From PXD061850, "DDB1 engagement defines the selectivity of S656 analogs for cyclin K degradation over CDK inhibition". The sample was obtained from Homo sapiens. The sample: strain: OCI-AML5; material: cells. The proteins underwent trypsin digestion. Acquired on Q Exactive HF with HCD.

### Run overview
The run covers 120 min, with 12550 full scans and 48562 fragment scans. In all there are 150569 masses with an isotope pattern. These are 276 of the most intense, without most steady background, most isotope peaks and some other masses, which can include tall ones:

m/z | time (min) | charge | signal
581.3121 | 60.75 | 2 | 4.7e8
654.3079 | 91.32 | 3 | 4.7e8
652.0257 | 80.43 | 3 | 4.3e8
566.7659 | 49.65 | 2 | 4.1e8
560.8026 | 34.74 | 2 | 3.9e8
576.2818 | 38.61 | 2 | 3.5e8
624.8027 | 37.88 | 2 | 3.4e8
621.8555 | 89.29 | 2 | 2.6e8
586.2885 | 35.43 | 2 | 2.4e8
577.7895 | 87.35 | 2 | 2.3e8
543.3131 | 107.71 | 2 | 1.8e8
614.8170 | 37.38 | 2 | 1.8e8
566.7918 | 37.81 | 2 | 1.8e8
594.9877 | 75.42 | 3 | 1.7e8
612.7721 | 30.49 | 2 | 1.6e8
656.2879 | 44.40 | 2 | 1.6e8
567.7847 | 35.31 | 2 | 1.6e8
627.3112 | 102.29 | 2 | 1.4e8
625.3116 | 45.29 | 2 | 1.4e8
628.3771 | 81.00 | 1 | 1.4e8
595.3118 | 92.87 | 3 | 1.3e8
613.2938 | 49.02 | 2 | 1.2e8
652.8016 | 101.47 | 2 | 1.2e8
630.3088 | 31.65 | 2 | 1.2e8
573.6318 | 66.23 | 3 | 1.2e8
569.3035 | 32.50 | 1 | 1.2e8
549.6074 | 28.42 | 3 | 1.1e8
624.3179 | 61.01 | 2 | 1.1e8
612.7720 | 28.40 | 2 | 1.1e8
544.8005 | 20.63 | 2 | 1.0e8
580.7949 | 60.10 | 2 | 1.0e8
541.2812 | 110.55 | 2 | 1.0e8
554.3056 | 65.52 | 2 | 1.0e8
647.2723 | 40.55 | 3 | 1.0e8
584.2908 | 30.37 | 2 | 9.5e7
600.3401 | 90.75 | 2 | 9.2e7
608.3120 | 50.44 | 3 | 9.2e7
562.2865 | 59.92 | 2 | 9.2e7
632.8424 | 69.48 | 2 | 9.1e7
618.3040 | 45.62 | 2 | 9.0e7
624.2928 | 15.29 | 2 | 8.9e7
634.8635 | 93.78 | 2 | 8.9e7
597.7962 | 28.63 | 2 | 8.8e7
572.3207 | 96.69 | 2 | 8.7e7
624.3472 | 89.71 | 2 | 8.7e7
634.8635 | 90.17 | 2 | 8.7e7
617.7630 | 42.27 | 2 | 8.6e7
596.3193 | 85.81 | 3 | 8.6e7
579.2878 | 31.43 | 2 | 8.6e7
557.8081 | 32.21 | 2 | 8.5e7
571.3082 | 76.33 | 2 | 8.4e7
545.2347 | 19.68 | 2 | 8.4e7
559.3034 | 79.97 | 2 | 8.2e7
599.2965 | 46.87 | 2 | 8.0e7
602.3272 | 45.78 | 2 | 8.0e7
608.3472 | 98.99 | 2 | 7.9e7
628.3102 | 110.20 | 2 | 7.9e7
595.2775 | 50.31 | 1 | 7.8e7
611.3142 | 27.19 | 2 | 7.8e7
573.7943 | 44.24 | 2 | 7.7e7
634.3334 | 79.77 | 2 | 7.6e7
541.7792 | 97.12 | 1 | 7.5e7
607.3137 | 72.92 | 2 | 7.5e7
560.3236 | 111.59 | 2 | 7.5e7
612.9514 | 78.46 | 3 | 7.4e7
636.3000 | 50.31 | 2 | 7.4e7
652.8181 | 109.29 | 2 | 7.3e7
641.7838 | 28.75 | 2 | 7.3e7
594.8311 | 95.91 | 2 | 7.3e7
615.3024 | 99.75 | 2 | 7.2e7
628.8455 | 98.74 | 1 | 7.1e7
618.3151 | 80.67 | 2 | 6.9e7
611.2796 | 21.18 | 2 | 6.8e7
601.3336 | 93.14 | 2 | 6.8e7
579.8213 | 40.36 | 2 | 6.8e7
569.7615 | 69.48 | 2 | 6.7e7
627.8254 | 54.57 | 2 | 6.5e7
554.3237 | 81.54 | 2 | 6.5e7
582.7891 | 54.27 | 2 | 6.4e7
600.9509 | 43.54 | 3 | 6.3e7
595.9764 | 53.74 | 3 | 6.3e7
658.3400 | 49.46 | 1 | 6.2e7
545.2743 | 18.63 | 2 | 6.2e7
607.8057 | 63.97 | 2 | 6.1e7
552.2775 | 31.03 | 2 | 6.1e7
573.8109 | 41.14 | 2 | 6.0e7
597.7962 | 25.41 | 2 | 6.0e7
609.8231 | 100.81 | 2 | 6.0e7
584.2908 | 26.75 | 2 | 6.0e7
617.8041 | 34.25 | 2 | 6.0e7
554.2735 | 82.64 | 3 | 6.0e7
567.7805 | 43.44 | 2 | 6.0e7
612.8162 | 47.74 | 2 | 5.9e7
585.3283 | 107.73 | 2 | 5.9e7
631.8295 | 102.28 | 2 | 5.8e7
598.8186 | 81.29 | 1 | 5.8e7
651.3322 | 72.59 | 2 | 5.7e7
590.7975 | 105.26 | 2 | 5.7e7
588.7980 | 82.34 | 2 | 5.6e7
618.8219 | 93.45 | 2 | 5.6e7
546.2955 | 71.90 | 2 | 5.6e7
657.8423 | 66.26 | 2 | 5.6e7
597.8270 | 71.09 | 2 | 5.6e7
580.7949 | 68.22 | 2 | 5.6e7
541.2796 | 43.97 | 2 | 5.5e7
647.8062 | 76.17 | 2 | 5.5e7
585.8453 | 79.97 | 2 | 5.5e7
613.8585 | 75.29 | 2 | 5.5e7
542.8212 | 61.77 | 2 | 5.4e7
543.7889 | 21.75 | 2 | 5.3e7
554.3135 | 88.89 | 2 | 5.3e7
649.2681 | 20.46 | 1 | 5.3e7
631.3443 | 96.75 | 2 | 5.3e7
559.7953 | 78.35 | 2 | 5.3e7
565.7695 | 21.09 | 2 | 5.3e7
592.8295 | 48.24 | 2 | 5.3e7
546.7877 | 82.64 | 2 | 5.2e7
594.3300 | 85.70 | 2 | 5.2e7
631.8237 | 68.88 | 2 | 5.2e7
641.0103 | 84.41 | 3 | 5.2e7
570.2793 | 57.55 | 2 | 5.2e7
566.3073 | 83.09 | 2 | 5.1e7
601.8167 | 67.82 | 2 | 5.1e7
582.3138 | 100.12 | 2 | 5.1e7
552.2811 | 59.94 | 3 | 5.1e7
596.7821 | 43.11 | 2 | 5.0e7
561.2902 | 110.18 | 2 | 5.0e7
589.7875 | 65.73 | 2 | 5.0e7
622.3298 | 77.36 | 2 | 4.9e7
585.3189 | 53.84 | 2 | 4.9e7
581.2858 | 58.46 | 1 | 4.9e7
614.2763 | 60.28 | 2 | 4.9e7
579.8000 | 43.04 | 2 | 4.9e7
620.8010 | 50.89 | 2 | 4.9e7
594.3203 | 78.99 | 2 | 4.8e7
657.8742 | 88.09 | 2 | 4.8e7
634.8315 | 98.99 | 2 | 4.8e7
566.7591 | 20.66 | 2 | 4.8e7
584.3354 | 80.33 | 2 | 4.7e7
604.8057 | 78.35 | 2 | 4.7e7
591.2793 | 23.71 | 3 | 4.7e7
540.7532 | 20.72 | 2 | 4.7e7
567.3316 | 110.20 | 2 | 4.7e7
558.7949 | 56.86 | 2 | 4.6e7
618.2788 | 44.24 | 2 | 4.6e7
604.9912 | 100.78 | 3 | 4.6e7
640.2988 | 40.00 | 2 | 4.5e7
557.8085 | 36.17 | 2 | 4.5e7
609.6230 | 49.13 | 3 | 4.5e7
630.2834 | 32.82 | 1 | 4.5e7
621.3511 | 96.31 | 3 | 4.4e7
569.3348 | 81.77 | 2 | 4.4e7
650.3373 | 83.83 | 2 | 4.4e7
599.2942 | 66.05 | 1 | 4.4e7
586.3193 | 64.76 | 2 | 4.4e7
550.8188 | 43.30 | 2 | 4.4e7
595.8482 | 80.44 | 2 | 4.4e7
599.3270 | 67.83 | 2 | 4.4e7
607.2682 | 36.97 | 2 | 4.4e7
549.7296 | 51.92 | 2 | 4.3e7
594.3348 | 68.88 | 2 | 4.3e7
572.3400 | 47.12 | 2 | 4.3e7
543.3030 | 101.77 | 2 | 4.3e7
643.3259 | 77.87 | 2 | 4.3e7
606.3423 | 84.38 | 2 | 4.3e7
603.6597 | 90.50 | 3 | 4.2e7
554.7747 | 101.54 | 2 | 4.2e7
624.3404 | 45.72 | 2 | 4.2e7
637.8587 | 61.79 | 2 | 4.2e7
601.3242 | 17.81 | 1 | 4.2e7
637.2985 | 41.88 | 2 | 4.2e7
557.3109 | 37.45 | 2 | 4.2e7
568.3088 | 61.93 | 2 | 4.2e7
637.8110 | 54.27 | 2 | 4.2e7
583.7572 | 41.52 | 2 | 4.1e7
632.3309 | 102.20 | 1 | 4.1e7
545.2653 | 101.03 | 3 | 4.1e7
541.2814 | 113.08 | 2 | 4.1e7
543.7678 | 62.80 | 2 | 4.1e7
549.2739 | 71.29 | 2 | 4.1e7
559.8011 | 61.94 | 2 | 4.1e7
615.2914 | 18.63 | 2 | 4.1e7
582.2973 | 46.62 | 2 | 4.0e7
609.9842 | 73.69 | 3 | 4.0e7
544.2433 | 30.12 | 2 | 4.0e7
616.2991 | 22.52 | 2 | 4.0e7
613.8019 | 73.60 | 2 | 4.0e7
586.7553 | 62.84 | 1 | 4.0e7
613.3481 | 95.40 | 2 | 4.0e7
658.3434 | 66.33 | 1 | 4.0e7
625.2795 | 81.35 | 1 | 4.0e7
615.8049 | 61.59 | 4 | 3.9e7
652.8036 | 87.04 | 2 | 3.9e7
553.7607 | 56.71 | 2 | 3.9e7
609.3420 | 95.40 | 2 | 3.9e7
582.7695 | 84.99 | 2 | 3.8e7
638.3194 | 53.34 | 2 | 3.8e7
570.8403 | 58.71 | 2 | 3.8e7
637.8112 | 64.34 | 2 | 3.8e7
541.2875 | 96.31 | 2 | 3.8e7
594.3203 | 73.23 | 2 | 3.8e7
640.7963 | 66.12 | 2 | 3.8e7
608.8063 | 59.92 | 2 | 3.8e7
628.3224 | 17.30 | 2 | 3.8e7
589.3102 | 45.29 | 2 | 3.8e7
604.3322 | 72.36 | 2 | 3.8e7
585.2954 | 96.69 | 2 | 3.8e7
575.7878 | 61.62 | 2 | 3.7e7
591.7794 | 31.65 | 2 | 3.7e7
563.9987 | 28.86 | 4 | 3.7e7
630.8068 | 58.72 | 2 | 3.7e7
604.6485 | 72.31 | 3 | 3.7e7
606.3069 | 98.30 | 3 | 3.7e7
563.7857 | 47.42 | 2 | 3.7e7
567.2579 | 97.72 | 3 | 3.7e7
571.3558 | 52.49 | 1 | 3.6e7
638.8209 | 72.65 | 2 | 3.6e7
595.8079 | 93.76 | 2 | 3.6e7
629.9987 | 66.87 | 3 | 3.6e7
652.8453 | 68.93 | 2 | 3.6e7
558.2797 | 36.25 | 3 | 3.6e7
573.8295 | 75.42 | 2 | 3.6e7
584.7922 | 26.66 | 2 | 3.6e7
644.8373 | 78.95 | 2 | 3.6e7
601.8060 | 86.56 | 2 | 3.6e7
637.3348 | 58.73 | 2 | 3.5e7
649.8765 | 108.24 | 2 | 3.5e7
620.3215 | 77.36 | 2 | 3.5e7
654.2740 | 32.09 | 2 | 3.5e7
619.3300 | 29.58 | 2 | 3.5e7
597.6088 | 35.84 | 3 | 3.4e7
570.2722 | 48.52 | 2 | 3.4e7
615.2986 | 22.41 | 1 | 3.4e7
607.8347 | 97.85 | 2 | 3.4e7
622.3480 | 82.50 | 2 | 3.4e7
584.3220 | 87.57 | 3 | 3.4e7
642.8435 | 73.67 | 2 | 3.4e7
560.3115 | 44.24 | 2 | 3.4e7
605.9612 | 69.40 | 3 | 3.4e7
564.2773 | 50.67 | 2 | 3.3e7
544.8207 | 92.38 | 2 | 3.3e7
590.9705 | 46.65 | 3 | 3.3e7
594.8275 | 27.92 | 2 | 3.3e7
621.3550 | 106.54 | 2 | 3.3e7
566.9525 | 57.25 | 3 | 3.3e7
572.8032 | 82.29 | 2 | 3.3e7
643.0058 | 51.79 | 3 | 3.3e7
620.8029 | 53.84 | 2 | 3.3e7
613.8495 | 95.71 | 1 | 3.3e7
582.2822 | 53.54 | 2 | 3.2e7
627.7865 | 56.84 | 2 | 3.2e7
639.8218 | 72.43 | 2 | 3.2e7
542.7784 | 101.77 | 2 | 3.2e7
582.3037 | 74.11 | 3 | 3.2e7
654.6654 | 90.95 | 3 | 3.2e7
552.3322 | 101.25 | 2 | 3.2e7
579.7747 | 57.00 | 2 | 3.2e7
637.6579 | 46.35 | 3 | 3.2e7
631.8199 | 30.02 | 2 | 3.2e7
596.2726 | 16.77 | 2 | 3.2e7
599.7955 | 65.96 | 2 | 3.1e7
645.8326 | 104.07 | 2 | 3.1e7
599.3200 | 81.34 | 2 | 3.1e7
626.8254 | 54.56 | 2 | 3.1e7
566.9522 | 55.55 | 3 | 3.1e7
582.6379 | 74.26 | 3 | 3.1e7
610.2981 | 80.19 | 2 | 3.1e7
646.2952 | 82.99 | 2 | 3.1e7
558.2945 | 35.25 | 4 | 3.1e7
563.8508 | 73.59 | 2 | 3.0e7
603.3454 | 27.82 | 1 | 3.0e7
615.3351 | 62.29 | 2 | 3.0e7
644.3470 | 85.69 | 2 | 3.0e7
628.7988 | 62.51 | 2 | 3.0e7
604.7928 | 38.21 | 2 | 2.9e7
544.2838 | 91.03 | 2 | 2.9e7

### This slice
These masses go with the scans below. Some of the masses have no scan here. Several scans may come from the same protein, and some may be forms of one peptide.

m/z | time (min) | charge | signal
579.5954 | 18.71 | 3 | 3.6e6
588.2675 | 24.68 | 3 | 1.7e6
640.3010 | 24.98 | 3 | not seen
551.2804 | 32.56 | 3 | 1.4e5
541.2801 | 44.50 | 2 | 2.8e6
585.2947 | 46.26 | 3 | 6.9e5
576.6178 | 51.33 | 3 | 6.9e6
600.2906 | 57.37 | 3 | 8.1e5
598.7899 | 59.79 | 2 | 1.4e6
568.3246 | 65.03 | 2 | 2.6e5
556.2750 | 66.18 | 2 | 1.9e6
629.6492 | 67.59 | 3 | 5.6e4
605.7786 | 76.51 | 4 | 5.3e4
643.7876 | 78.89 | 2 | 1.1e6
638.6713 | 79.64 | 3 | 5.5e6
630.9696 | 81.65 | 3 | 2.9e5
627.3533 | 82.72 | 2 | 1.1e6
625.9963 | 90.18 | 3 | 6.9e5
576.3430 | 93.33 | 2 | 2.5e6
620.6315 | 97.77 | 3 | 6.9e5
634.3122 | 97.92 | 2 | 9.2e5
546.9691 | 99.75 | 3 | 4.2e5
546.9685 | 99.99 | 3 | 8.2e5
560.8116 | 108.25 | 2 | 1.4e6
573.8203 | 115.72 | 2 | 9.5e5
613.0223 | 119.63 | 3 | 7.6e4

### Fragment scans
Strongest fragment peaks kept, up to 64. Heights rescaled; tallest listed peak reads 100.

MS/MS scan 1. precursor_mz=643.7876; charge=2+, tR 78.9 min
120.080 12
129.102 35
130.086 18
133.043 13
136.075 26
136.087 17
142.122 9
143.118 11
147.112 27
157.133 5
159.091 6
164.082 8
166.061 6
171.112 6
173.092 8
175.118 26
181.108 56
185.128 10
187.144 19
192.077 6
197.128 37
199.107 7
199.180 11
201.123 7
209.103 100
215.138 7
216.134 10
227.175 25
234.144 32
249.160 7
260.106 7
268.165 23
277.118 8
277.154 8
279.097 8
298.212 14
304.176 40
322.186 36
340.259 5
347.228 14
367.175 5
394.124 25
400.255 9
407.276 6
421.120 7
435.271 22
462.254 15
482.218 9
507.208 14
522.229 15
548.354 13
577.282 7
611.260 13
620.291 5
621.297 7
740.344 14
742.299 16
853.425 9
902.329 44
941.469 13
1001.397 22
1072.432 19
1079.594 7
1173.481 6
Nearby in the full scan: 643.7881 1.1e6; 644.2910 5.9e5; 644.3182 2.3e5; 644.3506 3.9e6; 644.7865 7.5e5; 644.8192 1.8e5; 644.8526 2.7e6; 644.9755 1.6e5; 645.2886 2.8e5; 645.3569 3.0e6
Best match: LTAVC[Carbamidomethyl]MEC[Carbamidomethyl]FR 99%
From: Thymidine kinase, cytosolic (TK1, P04183)
Assigned peaks:
902.33: y6
304.18: y2-H2O
197.13: b2-H2O
322.19: y2
175.12: y1
268.17: b3-H2O
1001.40: y7
187.14: a2
1072.43: y8
742.30: y5
611.26: y4
133.04: immonium C(cam)
120.08: immonium F
482.22: y3
215.14: b2
421.12: int(C[Carbamidomethyl]ME)
1173.48: y9
Apparently also in the isolation window: HALIIYDDLSK/2 at m/z 644.35, with y1 147.11, b2 209.10, y2 234.14, y3 347.23, b4 435.27, y4 462.25, b5 548.35, y5 577.28, y6 740.34, y7 853.43, b8 941.47, y9 1079.59

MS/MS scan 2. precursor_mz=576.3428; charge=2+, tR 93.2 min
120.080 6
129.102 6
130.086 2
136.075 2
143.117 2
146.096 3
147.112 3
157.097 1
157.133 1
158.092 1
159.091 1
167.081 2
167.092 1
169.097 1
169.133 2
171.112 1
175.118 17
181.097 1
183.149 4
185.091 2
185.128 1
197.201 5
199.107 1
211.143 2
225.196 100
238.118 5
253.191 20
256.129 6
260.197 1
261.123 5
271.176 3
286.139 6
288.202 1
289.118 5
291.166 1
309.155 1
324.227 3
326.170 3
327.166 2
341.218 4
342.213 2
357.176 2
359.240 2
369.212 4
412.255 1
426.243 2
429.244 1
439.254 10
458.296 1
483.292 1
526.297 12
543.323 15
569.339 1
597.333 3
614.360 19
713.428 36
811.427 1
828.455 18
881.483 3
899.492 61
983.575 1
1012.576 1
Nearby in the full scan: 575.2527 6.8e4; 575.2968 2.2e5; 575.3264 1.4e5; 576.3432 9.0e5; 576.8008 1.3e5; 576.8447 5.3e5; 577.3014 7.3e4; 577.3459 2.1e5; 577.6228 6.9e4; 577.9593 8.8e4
Best match: [Delta:H(2)C(2)]-LIADVAPSAIR 85%
From: Flap endonuclease 1 (FEN1, P39748)
Assigned peaks:
225.20: a2
899.49: y9
713.43: y7
253.19: b2
614.36: y6
828.46: y8
175.12: y1
543.32: y5
526.30: y5-NH3
439.25: b4
256.13: int(APS)
286.14: int(ADV)
238.12: int(APS-H2O)
369.21: int(PSAI)
324.23: b3
271.18: y2-NH3
597.33: y6-NH3
881.48: y9-H2O
185.09: int(PS)
357.18: int(ADVA)
143.12: int(VA-CO)
359.24: y3
327.17: int(APSA)
342.21: y3-NH3
167.08: int(PS-H2O)
288.20: y2
158.09: y1-NH3
157.10: int(PS-CO)
429.24: y4-NH3
157.13: int(IA-CO)
185.13: int(IA)
811.43: y8-NH3
169.10: int(AP)
171.11: int(VA)
1012.58: y10

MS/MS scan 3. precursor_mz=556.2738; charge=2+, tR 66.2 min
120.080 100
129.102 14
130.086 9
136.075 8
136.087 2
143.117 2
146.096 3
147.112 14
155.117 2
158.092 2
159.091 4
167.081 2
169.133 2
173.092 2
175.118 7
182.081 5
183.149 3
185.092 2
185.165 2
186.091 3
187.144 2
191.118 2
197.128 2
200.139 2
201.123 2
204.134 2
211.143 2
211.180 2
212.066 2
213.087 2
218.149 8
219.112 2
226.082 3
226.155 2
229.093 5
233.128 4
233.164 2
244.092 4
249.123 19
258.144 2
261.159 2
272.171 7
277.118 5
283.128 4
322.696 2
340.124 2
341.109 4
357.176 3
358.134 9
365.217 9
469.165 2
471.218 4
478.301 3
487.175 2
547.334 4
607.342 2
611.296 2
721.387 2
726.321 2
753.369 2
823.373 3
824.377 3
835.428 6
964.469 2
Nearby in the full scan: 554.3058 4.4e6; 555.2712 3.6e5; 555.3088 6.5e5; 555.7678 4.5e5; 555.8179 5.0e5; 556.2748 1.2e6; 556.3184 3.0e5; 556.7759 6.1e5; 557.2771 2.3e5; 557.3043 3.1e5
Best match: FENNELFAK 99%
From: Protein diaphanous homolog 1 (DIAPH1, O60610)
Assigned peaks:
120.08: immonium F
249.12: a2
147.11: y1
129.10: y1-H2O
358.13: int(ENN)
365.22: y3
130.09: y1-NH3
218.15: y2
835.43: y7
229.09: int(NN)
277.12: b2
244.09: int(EN)
471.22: int(NNEL)
478.30: y4
226.08: int(EN-H2O)
357.18: int(NEL)
261.16: int(LF)
219.11: int(FA)
201.12: y2-NH3
191.12: int(FA-CO)
340.12: int(ENN-H2O)
964.47: y8
233.16: int(LF-CO)
607.34: y5
200.14: y2-H2O
721.39: y6
487.18: int(ENNE)

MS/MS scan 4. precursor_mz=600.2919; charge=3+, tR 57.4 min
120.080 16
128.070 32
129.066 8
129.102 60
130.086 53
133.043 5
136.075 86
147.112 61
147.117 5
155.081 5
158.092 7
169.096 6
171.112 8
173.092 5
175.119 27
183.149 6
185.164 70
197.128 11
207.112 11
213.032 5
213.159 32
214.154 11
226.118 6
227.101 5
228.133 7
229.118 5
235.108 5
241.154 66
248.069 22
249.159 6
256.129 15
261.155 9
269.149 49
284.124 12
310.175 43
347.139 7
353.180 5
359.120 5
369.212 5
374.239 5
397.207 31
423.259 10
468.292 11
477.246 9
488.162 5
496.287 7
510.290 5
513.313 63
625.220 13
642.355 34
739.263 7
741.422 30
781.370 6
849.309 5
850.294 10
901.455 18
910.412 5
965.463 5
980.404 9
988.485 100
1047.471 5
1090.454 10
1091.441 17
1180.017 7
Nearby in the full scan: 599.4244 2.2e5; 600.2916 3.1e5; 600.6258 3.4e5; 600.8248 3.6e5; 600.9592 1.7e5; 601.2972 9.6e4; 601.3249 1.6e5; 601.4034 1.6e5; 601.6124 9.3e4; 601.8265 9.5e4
Best match: [Delta:H(2)C(2)]-IEQLQNHENEDIYK 90%
From: Importin subunit alpha-3 (KPNA4, O00629)
Assigned peaks:
136.08: immonium Y
241.15: a2
147.11: y1
129.10: y1-H2O
130.09: y1-NH3
269.15: b2
310.18: y2
397.21: b3
423.26: y3
781.37: y6
359.12: int(NED)
510.29: b4
369.21: a3
1047.47: y8
910.41: y7
488.16: int(ENED)

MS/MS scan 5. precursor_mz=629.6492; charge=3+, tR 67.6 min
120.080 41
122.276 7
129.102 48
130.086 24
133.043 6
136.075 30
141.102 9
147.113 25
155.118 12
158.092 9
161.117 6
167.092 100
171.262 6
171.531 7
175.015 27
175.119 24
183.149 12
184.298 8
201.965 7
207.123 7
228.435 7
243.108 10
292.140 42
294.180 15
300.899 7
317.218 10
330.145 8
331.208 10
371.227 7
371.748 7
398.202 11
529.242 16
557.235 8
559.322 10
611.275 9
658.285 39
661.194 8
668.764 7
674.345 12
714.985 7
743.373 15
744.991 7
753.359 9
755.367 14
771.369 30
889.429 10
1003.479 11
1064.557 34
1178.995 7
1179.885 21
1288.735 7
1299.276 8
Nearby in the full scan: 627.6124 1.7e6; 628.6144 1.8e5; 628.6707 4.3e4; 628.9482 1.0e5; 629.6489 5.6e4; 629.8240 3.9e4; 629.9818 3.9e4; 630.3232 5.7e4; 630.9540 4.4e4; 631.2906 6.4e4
Best match: [Delta:H(2)C(2)]-KGGEMEILNNTDNQGIK 85%
From: Ras GTPase-activating-like protein IQGAP2 (IQGAP2, Q13576)
Assigned peaks:
129.10: y1-H2O
658.29: b6
771.37: b7
147.11: y1
130.09: y1-NH3
529.24: b5
743.37: a7
155.12: b1
674.35: y6
398.20: b4
1003.48: y9
317.22: y3
889.43: y8
559.32: y5
753.36: b7-H2O

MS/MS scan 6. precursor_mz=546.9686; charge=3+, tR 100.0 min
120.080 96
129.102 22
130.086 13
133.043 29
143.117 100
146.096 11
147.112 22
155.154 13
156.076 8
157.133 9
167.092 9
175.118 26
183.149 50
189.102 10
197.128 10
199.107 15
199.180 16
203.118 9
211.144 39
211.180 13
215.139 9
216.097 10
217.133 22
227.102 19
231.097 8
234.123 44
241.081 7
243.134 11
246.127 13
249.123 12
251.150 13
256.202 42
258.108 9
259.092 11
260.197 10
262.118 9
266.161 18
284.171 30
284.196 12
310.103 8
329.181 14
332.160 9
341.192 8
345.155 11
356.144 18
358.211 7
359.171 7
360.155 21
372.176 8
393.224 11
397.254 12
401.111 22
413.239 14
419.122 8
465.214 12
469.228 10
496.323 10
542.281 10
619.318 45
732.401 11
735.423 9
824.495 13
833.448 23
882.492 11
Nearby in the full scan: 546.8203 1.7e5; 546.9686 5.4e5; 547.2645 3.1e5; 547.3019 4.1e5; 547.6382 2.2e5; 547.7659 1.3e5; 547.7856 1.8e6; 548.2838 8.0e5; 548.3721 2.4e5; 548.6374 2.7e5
Best match: [Carbamidomethyl]-LIEEC[Carbamidomethyl]ISQIVLHK 75%
From: Protein diaphanous homolog 1 (DIAPH1, O60610), if the peptide is right
Assigned peaks:
143.12: a1
256.20: a2
284.17: y2
133.04: immonium C(cam)
147.11: y1
129.10: y1-H2O
401.11: int(EEC[Carbamidomethyl]-H2O)
266.16: y2-H2O
413.24: b3
329.18: int(ISQ)
130.09: y1-NH3
824.50: y7
397.25: y3
284.20: b2
542.28: b4
496.32: y4
419.12: int(EEC[Carbamidomethyl])
372.18: int(IEE)

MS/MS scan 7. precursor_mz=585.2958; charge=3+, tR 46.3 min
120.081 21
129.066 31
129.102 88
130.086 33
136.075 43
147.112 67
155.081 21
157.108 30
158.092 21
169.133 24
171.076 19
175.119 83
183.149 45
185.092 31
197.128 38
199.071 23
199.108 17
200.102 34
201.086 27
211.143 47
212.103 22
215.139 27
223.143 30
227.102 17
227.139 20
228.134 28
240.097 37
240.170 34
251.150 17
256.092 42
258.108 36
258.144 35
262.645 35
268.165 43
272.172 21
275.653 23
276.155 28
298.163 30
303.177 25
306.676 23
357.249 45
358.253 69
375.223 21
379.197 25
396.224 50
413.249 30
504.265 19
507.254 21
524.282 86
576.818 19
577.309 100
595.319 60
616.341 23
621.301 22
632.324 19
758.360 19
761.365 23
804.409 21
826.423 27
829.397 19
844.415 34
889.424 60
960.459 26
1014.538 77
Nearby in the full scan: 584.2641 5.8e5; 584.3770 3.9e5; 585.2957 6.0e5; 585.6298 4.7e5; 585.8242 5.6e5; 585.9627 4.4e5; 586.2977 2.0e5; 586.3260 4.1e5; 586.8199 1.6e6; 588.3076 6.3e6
Best match: [Delta:H(2)C(2)]-QLQQAQAAGAEQEVEK 90%
From: Flap endonuclease 1 (FEN1, P39748)
Assigned peaks:
577.31: b5-H2O
129.10: y1-H2O
524.28: b4
147.11: y1
889.42: y8
595.32: b5
396.22: b3
268.17: b2
240.10: int(GAE-H2O)
258.11: int(GAE)
258.14: y2-H2O
200.10: int(AAG)
240.17: a2
130.09: y1-NH3
276.16: y2
960.46: y9
379.20: b3-NH3
761.37: y6
155.08: b1
507.25: b4-NH3
375.22: y3
632.32: y5
504.27: y4

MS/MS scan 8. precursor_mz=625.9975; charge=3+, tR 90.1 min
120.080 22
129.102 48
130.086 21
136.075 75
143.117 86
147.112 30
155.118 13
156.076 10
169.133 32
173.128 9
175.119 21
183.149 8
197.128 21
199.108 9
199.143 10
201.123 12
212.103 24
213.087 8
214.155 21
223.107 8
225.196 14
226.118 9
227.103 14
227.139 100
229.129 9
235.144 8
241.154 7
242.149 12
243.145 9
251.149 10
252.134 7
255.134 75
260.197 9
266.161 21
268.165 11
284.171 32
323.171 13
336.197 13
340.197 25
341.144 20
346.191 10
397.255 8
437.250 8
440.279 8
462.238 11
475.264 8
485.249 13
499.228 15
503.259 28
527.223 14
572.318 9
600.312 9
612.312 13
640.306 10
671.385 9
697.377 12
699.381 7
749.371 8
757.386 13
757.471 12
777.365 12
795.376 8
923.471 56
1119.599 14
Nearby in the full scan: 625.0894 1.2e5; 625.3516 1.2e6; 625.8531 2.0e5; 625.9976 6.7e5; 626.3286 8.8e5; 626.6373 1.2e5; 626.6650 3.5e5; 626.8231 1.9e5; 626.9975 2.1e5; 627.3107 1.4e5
Best match: [Delta:H(2)C(2)]-LDPNKYPVPENWLHK 80%
From: Flap endonuclease 1 (FEN1, P39748), if the peptide is right
Assigned peaks:
227.14: a2
255.13: b2
136.08: immonium Y
923.47: y7
129.10: y1-H2O
284.17: y2
147.11: y1
503.26: y8-NH3²⁺
340.20: int(PNK)
266.16: y2-H2O
130.09: y1-NH3
341.14: int(PEN)
1119.60: y9
527.22: int(PENW)
757.39: b6
697.38: y5
777.37: int(PENWLH)
462.24: y7²⁺
640.31: int(PENWL)
600.31: int(PNKYP)
397.26: y3
699.38: int(PNKYPV)

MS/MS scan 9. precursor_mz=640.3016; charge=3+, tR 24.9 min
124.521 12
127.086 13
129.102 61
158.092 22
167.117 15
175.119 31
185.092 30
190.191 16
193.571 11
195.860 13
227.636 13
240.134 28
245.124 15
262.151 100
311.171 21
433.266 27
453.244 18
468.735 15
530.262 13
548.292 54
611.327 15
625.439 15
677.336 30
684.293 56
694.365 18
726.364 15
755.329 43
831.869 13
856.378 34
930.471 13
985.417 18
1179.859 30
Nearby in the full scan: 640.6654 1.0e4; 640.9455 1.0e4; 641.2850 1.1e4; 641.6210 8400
Best match: [Delta:H(2)C(2)]-RLHDEKEETAGSYDSR 90%
From: Protein diaphanous homolog 1 (DIAPH1, O60610)
Assigned peaks:
262.15: y2
684.29: y6
548.29: b4
755.33: y7
856.38: y8
175.12: y1
677.34: b5
433.27: b3
158.09: y1-NH3
985.42: y9
245.12: y2-NH3

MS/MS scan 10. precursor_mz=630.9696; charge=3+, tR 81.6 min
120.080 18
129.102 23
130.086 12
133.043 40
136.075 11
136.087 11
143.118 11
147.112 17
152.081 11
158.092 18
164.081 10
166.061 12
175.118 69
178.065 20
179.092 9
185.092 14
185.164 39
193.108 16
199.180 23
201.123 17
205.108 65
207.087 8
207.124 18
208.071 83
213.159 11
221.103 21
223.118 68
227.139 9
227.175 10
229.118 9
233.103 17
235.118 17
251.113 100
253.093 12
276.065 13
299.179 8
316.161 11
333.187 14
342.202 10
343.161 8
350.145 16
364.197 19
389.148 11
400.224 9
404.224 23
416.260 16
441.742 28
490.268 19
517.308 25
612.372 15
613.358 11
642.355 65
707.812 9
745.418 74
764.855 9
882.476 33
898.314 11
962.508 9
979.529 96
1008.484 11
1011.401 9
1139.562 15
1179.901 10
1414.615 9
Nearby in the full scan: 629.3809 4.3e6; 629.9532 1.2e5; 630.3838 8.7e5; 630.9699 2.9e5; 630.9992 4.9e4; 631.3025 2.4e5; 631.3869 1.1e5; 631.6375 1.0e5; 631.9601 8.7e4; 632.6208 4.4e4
Best match: [Delta:H(2)C(2)]-SHLLDC[Carbamidomethyl]C[Carbamidomethyl]PHDILAGTR 90%
From: Putative RNA-binding protein Luc7-like 1 (LUC7L, Q9NQ29)
Assigned peaks:
251.11: b2
979.53: y9
745.42: y7
175.12: y1
223.12: a2
133.04: immonium C(cam)
882.48: y8
441.74: y8²⁺
517.31: y5
404.22: y4
199.18: int(LL-CO)
364.20: b3
490.27: y9²⁺
207.12: int(PH-CO)
158.09: y1-NH3
201.12: int(LD-CO)
233.10: b2-H2O
235.12: int(PH)
350.15: int(PHD)
1139.56: y10
333.19: y3
276.07: int(DC[Carbamidomethyl])
253.09: int(HD)
316.16: y3-NH3
389.15: int(LDC[Carbamidomethyl])
342.20: int(LLD)
227.18: int(LL)
1414.62: y12
229.12: int(LD)
962.51: y9-NH3
707.81: y12²⁺

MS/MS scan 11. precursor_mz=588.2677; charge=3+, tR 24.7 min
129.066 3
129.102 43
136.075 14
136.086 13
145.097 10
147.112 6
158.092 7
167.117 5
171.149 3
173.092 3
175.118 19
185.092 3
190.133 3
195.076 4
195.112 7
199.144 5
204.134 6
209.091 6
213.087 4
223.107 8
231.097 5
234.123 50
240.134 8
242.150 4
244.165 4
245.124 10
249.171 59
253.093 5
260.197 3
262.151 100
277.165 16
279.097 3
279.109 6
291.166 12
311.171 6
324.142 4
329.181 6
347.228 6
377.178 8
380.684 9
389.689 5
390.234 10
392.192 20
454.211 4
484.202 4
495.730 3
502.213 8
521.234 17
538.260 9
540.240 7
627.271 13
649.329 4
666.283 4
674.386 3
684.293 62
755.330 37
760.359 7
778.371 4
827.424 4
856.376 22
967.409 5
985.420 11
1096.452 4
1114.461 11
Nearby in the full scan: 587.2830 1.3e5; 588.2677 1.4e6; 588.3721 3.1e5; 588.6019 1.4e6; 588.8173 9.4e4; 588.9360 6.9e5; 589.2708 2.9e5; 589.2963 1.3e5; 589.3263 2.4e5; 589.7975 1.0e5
Compared with scan 9, the neutral mass is about 156.10 Da lighter. The peaks in common include that scan's y1, y2, y6, y7, y8 and y9. Moved by the same mass: scan 9's b3 to 277.17 (b2 here), b4 to 392.19 (b3 here), b5 to 521.23 (b4 here).
Best match: [Delta:H(2)C(2)]-LHDEKEETAGSYDSR 90%
From: Protein diaphanous homolog 1 (DIAPH1, O60610)
Assigned peaks:
262.15: y2
684.29: y6
249.17: a2
755.33: y7
856.38: y8
392.19: b3
175.12: y1
521.23: b4
277.17: b2
136.08: immonium Y
627.27: y5
985.42: y9
1114.46: y10
145.10: int(TA-CO)
245.12: y2-NH3
380.68: b6-H2O²⁺
377.18: y3
502.21: int(DEKE)
158.09: y1-NH3
540.24: y4
760.36: b6-H2O
253.09: int(HD)
967.41: y9-H2O
231.10: int(ET)
389.69: b6²⁺
213.09: int(ET-H2O)
666.28: y6-H2O
778.37: b6
649.33: b5
1096.45: y10-H2O
454.21: b7²⁺
129.07: int(AG)
495.73: b8-H2O²⁺
173.09: int(TA)
279.10: int(YD)

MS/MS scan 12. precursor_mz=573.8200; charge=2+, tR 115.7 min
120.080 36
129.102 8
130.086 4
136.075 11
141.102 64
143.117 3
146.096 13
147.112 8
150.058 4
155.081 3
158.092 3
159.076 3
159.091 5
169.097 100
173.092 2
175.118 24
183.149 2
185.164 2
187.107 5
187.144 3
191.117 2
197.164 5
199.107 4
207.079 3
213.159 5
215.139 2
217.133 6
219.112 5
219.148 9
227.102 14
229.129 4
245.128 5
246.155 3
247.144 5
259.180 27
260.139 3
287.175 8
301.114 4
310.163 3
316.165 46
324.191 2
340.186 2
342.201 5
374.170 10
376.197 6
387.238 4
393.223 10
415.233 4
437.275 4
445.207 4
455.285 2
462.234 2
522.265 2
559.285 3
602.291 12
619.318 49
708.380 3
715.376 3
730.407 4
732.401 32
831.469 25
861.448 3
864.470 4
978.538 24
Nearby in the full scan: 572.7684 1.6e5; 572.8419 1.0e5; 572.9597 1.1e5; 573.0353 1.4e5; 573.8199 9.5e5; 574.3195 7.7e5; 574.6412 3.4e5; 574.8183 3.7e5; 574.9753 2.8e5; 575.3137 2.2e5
Best match: [Delta:H(2)C(2)]-AAFVLPEFAR 90%
From: Spermidine synthase (SRM, P19623)
Assigned peaks:
169.10: b2
141.10: a2
619.32: y5
316.17: b3
120.08: immonium F
732.40: y6
831.47: y7
978.54: y8
175.12: y1
227.10: int(PE)
602.29: y5-NH3
374.17: int(PEF)
393.22: y3
219.15: int(FV-CO)
376.20: y3-NH3
219.11: int(AF)
247.14: int(FV)
213.16: int(VL)
199.11: int(PE-CO)
229.13: y2-NH3
445.21: int(PEFA)
387.24: a4
415.23: b4
158.09: y1-NH3
715.38: y6-NH3
246.16: y2
310.16: y5²⁺
522.27: y4
340.19: int(LPE)
185.16: int(VL-CO)
191.12: int(AF-CO)

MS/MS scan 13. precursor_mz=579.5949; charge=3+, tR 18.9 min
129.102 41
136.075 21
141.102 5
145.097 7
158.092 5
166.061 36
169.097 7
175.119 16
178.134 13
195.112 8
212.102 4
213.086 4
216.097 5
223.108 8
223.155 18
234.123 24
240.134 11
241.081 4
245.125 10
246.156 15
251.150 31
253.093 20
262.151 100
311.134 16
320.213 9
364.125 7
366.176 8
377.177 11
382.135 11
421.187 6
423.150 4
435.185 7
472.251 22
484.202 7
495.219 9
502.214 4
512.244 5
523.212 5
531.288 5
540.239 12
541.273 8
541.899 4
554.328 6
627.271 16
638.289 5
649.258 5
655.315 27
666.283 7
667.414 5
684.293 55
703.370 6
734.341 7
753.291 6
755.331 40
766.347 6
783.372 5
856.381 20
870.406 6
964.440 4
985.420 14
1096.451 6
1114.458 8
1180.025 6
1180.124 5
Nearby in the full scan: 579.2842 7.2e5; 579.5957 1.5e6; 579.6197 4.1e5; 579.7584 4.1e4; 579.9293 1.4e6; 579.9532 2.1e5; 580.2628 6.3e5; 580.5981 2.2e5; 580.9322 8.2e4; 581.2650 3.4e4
Relative to scan 11, this peptide measures about 26.02 Da lighter. Shared peaks include scan 11's y3, y4, y5, y6, y7, y8, y9 and y10. Shifted by that mass: scan 11's b2 to 251.15, b3 to 366.18, b4 to 495.22.
Best match: LHDEKEETAGSYDSR 99%
From: Protein diaphanous homolog 1 (DIAPH1, O60610)
Assigned peaks:
262.15: y2
684.29: y6
755.33: y7
251.15: b2
136.08: immonium Y
856.38: y8
253.09: int(HD)
223.16: a2
175.12: y1
627.27: y5
985.42: y9
540.24: y4
377.18: y3
382.14: int(HDE)
245.13: y2-NH3
495.22: b4
1114.46: y10
366.18: b3
666.28: y6-H2O
364.13: int(HDE-H2O)
734.34: b6-H2O
1096.45: y10-H2O
216.10: int(AGS)
523.21: y4-NH3
158.09: y1-NH3
502.21: int(DEKE)
423.15: int(GSYD)
541.90: y14³⁺
964.44: b8-H2O

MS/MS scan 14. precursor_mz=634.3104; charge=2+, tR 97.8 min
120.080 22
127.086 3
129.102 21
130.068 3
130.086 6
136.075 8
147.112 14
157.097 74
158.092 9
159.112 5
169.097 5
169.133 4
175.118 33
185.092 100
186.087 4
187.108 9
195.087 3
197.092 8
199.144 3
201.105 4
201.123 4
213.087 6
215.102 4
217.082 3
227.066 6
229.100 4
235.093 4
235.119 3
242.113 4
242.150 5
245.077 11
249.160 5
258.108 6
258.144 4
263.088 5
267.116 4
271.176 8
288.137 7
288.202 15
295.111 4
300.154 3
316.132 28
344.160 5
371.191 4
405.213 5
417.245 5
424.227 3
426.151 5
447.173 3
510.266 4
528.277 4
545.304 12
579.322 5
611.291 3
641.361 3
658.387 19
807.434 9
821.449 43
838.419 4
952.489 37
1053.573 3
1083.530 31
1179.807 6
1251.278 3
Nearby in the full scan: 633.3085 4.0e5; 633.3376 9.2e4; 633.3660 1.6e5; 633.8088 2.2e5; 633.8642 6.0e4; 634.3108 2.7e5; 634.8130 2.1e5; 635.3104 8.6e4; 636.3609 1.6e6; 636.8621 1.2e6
Best match: [Delta:H(2)C(2)]-SAMMYIQELR 80%
From: Protein diaphanous homolog 1 (DIAPH1, O60610), if the peptide is right
Assigned peaks:
185.09: b2
157.10: a2
821.45: y6
952.49: y7
175.12: y1
1083.53: y8
316.13: b3
658.39: y5
288.20: y2
545.30: y4
158.09: y1-NH3
271.18: y2-NH3
136.08: immonium Y
288.14: a3
258.11: int(QE)
263.09: int(MM)
405.21: int(YIQ)
426.15: int(MMY)
242.15: int(IQ)
417.25: y3
528.28: y4-NH3
371.19: int(IQE)
235.09: int(MM-CO)
267.12: int(MY-CO)
295.11: int(MY)
641.36: y5-NH3
447.17: b4

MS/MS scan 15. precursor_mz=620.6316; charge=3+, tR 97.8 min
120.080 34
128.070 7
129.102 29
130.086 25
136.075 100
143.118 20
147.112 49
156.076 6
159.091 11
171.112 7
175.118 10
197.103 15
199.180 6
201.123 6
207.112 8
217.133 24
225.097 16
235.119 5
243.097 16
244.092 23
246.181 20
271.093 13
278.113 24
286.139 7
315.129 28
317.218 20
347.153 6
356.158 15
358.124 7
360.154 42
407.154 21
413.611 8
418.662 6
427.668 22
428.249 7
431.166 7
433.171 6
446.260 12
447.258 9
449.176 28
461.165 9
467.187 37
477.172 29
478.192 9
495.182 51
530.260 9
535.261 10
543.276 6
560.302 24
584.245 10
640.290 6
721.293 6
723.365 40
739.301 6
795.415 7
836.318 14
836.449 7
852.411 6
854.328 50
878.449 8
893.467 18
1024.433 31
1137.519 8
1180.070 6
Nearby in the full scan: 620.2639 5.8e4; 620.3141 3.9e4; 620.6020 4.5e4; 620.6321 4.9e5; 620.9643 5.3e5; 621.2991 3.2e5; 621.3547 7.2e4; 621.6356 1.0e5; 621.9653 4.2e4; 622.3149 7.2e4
Best match: [Delta:H(2)C(2)]-EDSHPFDLGLYNEAVK 90%
From: Replication protein A 14 kDa subunit (RPA3, P35244)
Assigned peaks:
136.08: immonium Y
495.18: b4
854.33: b7
147.11: y1
360.15: int(PFD)
723.37: y6
467.19: a4
120.08: immonium F
1024.43: b9
477.17: b4-H2O
129.10: y1-H2O
315.13: int(NEA)
130.09: y1-NH3
278.11: int(YN)
560.30: y5
244.09: int(NE)
427.67: b7²⁺
407.15: int(YNE)
143.12: int(LG-CO)
246.18: y2
317.22: y3
893.47: y8
243.10: a2
225.10: int(SH)
197.10: int(SH-CO)
836.32: b7-H2O
271.09: b2
446.26: y4
478.19: int(YNEA)
530.26: int(PFDLG)
447.26: int(LGLY)
1137.52: b10
358.12: b3
128.07: a1
836.45: y7
286.14: int(DLG)
171.11: int(LG)
428.25: y4-H2O
739.30: b6
543.28: y5-NH3
721.29: b6-H2O
418.66: b7-H2O²⁺
235.12: int(HP)

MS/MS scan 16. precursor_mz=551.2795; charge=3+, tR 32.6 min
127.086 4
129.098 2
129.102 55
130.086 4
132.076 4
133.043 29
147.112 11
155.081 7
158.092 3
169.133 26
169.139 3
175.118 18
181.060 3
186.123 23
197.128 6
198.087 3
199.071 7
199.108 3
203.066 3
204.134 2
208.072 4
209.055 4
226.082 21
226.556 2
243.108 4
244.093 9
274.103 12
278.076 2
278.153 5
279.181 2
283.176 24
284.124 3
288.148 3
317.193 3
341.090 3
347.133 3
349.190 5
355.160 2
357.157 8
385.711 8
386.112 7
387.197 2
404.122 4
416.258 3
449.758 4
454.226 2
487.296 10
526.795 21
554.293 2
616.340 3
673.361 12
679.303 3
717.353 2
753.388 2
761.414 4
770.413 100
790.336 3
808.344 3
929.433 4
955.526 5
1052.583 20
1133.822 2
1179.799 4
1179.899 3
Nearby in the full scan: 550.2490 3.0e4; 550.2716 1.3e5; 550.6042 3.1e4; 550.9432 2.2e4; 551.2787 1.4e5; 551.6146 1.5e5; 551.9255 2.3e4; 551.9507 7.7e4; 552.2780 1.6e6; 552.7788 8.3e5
Best match: ENC[Carbamidomethyl]PVPGKPGEAVAAR 99%
From: Thymidine kinase, cytosolic (TK1, P04183)
Assigned peaks:
770.41: y8
133.04: immonium C(cam)
169.13: int(PV-CO)
283.18: int(PGK)
186.12: int(GK)
226.08: b2-H2O
526.80: y11²⁺
1052.58: y11
175.12: y1
673.36: y7
487.30: y5
244.09: b2
385.71: y8²⁺
357.16: int(C[Carbamidomethyl]PV)
155.08: int(PG)
386.11: b3-H2O
197.13: int(PV)
955.53: y10
449.76: y9²⁺
127.09: int(PG-CO)
404.12: b3
317.19: y3
284.12: int(PGE)
158.09: y1-NH3
416.26: y4
616.34: y6
753.39: y8-NH3
355.16: int(PGEA)
454.23: int(PGEAV)

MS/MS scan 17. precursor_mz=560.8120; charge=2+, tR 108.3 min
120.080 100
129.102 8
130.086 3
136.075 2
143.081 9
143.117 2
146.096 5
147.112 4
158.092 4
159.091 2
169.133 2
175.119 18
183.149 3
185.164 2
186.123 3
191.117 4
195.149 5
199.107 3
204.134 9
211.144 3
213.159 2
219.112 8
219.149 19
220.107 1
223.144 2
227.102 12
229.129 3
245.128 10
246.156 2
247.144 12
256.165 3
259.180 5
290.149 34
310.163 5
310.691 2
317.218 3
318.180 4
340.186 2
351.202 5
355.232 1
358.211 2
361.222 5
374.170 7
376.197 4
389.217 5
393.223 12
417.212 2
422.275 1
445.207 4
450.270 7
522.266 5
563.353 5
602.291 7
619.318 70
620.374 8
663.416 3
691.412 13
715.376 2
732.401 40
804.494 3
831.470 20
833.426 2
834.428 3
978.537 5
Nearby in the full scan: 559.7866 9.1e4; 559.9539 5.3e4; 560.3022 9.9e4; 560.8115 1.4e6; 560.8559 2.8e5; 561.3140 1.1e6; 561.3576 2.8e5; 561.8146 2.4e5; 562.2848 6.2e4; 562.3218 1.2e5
Compared with scan 12, this peptide measures about 26.02 Da lighter. Shared peaks include that scan's y2, y3, y4, y5, y5²⁺, y6, y7 and y8. Moved by the same mass: scan 12's b2 to 143.08, b3 to 290.15, b4 to 389.22.
Best match: AAFVLPEFAR 99%
From: Spermidine synthase (SRM, P19623)
Assigned peaks:
120.08: immonium F
619.32: y5
732.40: y6
290.15: b3
831.47: y7
219.15: int(FV-CO)
175.12: y1
227.10: int(PE)
393.22: y3
247.14: int(FV)
143.08: b2
219.11: int(AF)
374.17: int(PEF)
602.29: y5-NH3
361.22: a4
978.54: y8
310.16: y5²⁺
389.22: b4
522.27: y4
376.20: y3-NH3
158.09: y1-NH3
445.21: int(PEFA)
318.18: int(AFV)
191.12: int(AF-CO)
229.13: y2-NH3
199.11: int(PE-CO)
211.14: int(LP)
183.15: int(LP-CO)
185.16: int(VL-CO)
246.16: y2
715.38: y6-NH3
340.19: int(LPE)
213.16: int(VL)

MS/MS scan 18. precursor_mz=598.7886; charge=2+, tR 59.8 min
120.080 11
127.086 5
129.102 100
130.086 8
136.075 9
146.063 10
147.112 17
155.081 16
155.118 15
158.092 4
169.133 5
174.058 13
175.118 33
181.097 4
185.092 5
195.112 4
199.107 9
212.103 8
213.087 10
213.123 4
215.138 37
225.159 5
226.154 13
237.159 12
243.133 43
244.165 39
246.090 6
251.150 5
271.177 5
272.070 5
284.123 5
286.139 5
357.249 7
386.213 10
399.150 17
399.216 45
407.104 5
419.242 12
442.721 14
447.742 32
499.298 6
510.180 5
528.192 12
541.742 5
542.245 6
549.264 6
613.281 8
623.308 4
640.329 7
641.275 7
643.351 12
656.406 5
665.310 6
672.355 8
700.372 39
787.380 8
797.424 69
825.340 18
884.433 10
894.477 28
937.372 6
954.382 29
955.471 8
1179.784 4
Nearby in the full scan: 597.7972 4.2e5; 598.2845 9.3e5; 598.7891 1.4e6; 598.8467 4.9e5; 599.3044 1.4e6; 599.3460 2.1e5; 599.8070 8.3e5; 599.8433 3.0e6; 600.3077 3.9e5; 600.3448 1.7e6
Best match: [Acetyl]-MEPPGGSLGPGR 99%
From: Protein diaphanous homolog 1 (DIAPH1, O60610)
Assigned peaks:
797.42: y9
399.22: y9²⁺
700.37: y8
175.12: y1
447.74: y10²⁺
894.48: y10
174.06: b1
643.35: y7
386.21: y4
146.06: a1
212.10: int(PGG)
499.30: y5
158.09: y1-NH3
Apparently also in the isolation window: LEAPDADELPK/2 at m/z 599.30, with y1 147.11, b2 243.13, y2 244.17, y3 357.25, y6 672.36, y7 787.38, y8 884.43, y9 955.47

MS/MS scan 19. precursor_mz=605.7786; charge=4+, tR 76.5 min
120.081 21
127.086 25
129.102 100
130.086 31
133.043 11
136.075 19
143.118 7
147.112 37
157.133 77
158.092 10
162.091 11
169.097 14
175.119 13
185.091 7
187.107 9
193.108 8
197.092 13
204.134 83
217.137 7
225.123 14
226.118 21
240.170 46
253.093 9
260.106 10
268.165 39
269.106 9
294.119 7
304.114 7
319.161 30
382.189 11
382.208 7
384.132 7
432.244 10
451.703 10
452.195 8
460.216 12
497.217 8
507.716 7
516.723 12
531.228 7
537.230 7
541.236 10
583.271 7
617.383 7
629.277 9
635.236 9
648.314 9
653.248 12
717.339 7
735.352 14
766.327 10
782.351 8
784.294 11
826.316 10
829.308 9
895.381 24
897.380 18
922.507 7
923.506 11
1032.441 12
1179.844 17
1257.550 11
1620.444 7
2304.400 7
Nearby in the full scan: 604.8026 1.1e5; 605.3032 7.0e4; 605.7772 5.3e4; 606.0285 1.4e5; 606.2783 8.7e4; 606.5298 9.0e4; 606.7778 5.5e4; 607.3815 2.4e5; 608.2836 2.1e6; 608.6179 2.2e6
Best match: [Delta:H(2)C(2)]-LQNGDLDHMIPQHC[Carbamidomethyl]SSELDGK 85%
From: Metal cation symporter ZIP14 (SLC39A14, Q15043)
Assigned peaks:
129.10: y1-H2O
204.13: y2
240.17: a2
268.17: b2
147.11: y1
130.09: y1-NH3
319.16: y3
895.38: y8
226.12: int(PQ)
735.35: y7
516.72: y9²⁺
1032.44: y9
460.22: b8²⁺
133.04: immonium C(cam)
382.19: int(HMI)
1257.55: y11
451.70: b8-NH3²⁺
432.24: y4
269.11: int(HM)
648.31: y6
253.09: int(DH)
187.11: y2-NH3
629.28: y11²⁺
497.22: int(LDHM)
384.13: int(DHM)
537.23: b5-NH3
382.21: b3
507.72: y9-H2O²⁺
717.34: y7-H2O
304.11: int(SSE)

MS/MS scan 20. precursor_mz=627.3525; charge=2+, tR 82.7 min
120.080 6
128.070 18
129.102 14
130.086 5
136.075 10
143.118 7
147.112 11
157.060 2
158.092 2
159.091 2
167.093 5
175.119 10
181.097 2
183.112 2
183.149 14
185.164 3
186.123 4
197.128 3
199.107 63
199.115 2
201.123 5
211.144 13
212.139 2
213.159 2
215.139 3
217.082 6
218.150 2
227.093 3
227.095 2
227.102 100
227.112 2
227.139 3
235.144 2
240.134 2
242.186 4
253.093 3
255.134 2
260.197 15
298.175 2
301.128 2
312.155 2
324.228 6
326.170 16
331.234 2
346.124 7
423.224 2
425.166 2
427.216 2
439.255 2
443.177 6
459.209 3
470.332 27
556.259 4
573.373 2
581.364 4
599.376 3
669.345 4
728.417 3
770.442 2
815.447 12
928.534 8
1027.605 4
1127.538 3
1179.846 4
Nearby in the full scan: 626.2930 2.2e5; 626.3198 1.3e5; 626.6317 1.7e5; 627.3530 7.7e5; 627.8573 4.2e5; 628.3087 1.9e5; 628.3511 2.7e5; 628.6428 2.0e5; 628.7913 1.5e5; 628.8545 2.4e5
Best match: [Delta:H(2)C(2)]-AEVLSEEPILK 90%
From: eIF5-mimic protein 2 (BZW1, Q7L1Q6)
Assigned peaks:
227.10: b2
199.11: a2
470.33: y4
326.17: b3
260.20: y2
183.15: int(PI-CO)
129.10: y1-H2O
211.14: int(PI)
815.45: y7
147.11: y1
928.53: y8
346.12: int(SEE)
443.18: int(SEEP)
217.08: int(SE)
324.23: int(PIL)
201.12: int(LS)
130.09: y1-NH3
581.36: y5-H2O
1027.61: y9
242.19: y2-H2O
185.16: int(VL-CO)
599.38: y5
728.42: y6
459.21: int(LSEE)
298.18: a3
183.11: int(LS-H2O)
213.16: int(VL)
439.26: b4

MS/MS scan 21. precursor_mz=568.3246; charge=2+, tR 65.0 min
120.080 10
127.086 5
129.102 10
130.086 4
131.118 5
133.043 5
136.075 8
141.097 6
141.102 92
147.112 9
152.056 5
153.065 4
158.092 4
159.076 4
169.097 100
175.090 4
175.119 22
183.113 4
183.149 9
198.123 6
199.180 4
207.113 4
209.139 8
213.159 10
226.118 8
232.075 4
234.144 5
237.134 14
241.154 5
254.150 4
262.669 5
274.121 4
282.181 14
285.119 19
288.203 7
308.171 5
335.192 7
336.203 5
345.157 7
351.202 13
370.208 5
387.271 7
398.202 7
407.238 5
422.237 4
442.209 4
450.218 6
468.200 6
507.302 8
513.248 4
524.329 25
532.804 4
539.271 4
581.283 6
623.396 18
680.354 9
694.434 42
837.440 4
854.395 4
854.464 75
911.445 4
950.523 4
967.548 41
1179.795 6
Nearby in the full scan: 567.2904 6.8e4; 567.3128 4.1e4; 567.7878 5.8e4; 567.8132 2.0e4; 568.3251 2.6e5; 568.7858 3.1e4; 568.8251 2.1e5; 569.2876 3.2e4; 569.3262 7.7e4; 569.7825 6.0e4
Best match: [Delta:H(2)C(2)]-AALC[Carbamidomethyl]AVHVIR 65%
From: AP-1 complex subunit gamma-1 (AP1G1, O43747), if the peptide is right
Assigned peaks:
169.10: b2
141.10: a2
854.46: y7
694.43: y6
967.55: y8
524.33: y4
175.12: y1
623.40: y5
282.18: b3
237.13: int(VH)
213.16: int(VI)
209.14: int(VH-CO)
507.30: y4-NH3
387.27: y3
288.20: y2
345.16: int(ALC[Carbamidomethyl])
468.20: int(C[Carbamidomethyl]AVH)
407.24: int(AVHV)
336.20: int(VHV)
308.17: int(AVH)
133.04: immonium C(cam)
442.21: b4
950.52: y8-NH3
837.44: y7-NH3
158.09: y1-NH3
232.08: int(C[Carbamidomethyl]A)
274.12: int(LC[Carbamidomethyl])
513.25: b5

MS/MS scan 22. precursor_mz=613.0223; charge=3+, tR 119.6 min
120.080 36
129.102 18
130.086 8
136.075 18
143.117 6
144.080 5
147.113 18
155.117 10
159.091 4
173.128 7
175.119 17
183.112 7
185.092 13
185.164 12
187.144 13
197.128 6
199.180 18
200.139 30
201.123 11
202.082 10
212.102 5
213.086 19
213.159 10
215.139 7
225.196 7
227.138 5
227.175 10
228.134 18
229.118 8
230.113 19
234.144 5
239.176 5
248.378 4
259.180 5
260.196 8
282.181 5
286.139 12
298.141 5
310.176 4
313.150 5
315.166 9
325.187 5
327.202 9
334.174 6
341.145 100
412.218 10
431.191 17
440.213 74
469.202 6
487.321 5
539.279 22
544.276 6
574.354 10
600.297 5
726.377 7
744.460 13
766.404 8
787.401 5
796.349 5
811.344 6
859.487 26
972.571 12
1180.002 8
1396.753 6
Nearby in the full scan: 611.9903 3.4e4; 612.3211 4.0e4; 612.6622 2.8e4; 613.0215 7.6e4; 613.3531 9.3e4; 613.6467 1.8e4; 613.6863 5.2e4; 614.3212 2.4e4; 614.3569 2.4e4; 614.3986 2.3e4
Best match: [Delta:H(2)C(2)]-DAQVVQVVLDGLSNILK 90%
From: Importin subunit alpha-3 (KPNA4, O00629)
Assigned peaks:
341.15: b3
440.21: b4
200.14: int(QV-CO)
859.49: y8
539.28: b5
213.09: b2
199.18: int(IL-CO)
228.13: int(QV)
147.11: y1
129.10: y1-H2O
187.14: y3²⁺
744.46: y7
185.09: a2
185.16: int(VL-CO)
972.57: y9
286.14: int(LDG)
201.12: int(LS)
412.22: a4
227.18: int(IL)
202.08: int(SN)
574.35: y5
213.16: int(VL)
315.17: int(LSN)
327.20: int(QVV)
130.09: y1-NH3
229.12: int(LD)
260.20: y2
766.40: b7
173.13: int(LS-CO)
183.11: int(LS-H2O)
313.15: a3
487.32: y4

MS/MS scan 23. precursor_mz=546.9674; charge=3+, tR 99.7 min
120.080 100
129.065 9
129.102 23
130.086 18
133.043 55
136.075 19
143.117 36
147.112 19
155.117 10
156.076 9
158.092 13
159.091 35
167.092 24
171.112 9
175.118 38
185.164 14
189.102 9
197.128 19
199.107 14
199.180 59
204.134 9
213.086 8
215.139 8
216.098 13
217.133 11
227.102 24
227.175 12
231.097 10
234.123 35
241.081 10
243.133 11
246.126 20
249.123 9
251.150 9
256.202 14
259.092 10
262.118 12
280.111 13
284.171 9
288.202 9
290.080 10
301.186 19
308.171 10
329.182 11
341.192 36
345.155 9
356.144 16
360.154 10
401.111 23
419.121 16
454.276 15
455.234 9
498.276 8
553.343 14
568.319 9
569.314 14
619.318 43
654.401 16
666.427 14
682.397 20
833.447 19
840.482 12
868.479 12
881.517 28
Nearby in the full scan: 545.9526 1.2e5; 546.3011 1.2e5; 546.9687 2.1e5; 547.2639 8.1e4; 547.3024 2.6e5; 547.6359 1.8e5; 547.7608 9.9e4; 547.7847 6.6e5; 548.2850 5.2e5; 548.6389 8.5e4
Best match: LIEEC[Carbamidomethyl]ISQIVLH[Carbamidomethyl]K 75%
From: Protein diaphanous homolog 1 (DIAPH1, O60610), if the peptide is right
Assigned peaks:
199.18: a2
133.04: immonium C(cam)
341.19: y2
881.52: y7
129.10: y1-H2O
147.11: y1
130.09: y1-NH3
454.28: y3
553.34: y4
666.43: y5
227.18: b2

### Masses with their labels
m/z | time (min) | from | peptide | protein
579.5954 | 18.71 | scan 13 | LHDEKEETAGSYDSR | DIAPH1
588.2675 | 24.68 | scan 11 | [Delta:H(2)C(2)]-LHDEKEETAGSYDSR | DIAPH1
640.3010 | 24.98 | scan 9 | [Delta:H(2)C(2)]-RLHDEKEETAGSYDSR | DIAPH1
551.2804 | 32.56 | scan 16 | ENC[Carbamidomethyl]PVPGKPGEAVAAR | TK1
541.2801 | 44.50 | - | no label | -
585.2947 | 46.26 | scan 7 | [Delta:H(2)C(2)]-QLQQAQAAGAEQEVEK | FEN1
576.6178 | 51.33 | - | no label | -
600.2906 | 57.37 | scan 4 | [Delta:H(2)C(2)]-IEQLQNHENEDIYK | KPNA4
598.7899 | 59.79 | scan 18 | [Acetyl]-MEPPGGSLGPGR | DIAPH1
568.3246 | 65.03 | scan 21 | [Delta:H(2)C(2)]-AALC[Carbamidomethyl]AVHVIR (uncertain) | AP1G1, if the peptide is right
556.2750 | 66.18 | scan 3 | FENNELFAK | DIAPH1
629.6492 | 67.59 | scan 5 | [Delta:H(2)C(2)]-KGGEMEILNNTDNQGIK | IQGAP2
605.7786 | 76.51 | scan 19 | [Delta:H(2)C(2)]-LQNGDLDHMIPQHC[Carbamidomethyl]SSELDGK | SLC39A14
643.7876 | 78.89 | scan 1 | LTAVC[Carbamidomethyl]MEC[Carbamidomethyl]FR | TK1
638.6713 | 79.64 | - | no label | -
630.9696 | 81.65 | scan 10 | [Delta:H(2)C(2)]-SHLLDC[Carbamidomethyl]C[Carbamidomethyl]PHDILAGTR | LUC7L
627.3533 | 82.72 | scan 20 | [Delta:H(2)C(2)]-AEVLSEEPILK | BZW1
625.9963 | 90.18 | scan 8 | [Delta:H(2)C(2)]-LDPNKYPVPENWLHK (uncertain) | FEN1, if the peptide is right
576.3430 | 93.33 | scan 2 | [Delta:H(2)C(2)]-LIADVAPSAIR | FEN1
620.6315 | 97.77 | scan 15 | [Delta:H(2)C(2)]-EDSHPFDLGLYNEAVK | RPA3
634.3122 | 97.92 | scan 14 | [Delta:H(2)C(2)]-SAMMYIQELR (uncertain) | DIAPH1, if the peptide is right
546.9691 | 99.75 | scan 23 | LIEEC[Carbamidomethyl]ISQIVLH[Carbamidomethyl]K (uncertain) | DIAPH1, if the peptide is right
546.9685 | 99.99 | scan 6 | [Carbamidomethyl]-LIEEC[Carbamidomethyl]ISQIVLHK (uncertain) | DIAPH1, if the peptide is right
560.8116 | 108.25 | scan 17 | AAFVLPEFAR | SRM
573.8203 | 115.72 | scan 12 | [Delta:H(2)C(2)]-AAFVLPEFAR | SRM
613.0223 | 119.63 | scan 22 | [Delta:H(2)C(2)]-DAQVVQVVLDGLSNILK | KPNA4

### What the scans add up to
- Scans 1 and 16: 2 peptides of Thymidine kinase, cytosolic (TK1, P04183). These scans cover residues 149-158 and 204-219 of its 234 residues.
- Scans 2 and 7: 2 peptides of Flap endonuclease 1 (FEN1, P39748). These scans cover residues 9-19 and 110-125 of its 380 residues. Scan 8 may belong here too.
- Scans 3, 9, 11, 13 and 18: 4 peptides of Protein diaphanous homolog 1 (DIAPH1, O60610). These scans cover residues 1-12, 197-212 and 806-814 of its 1272 residues. Scans 6, 14 and 23 may belong here too.
- Scans 4 and 22: 2 peptides of Importin subunit alpha-3 (KPNA4, O00629). These scans cover residues 424-440 and 462-475 of its 521 residues.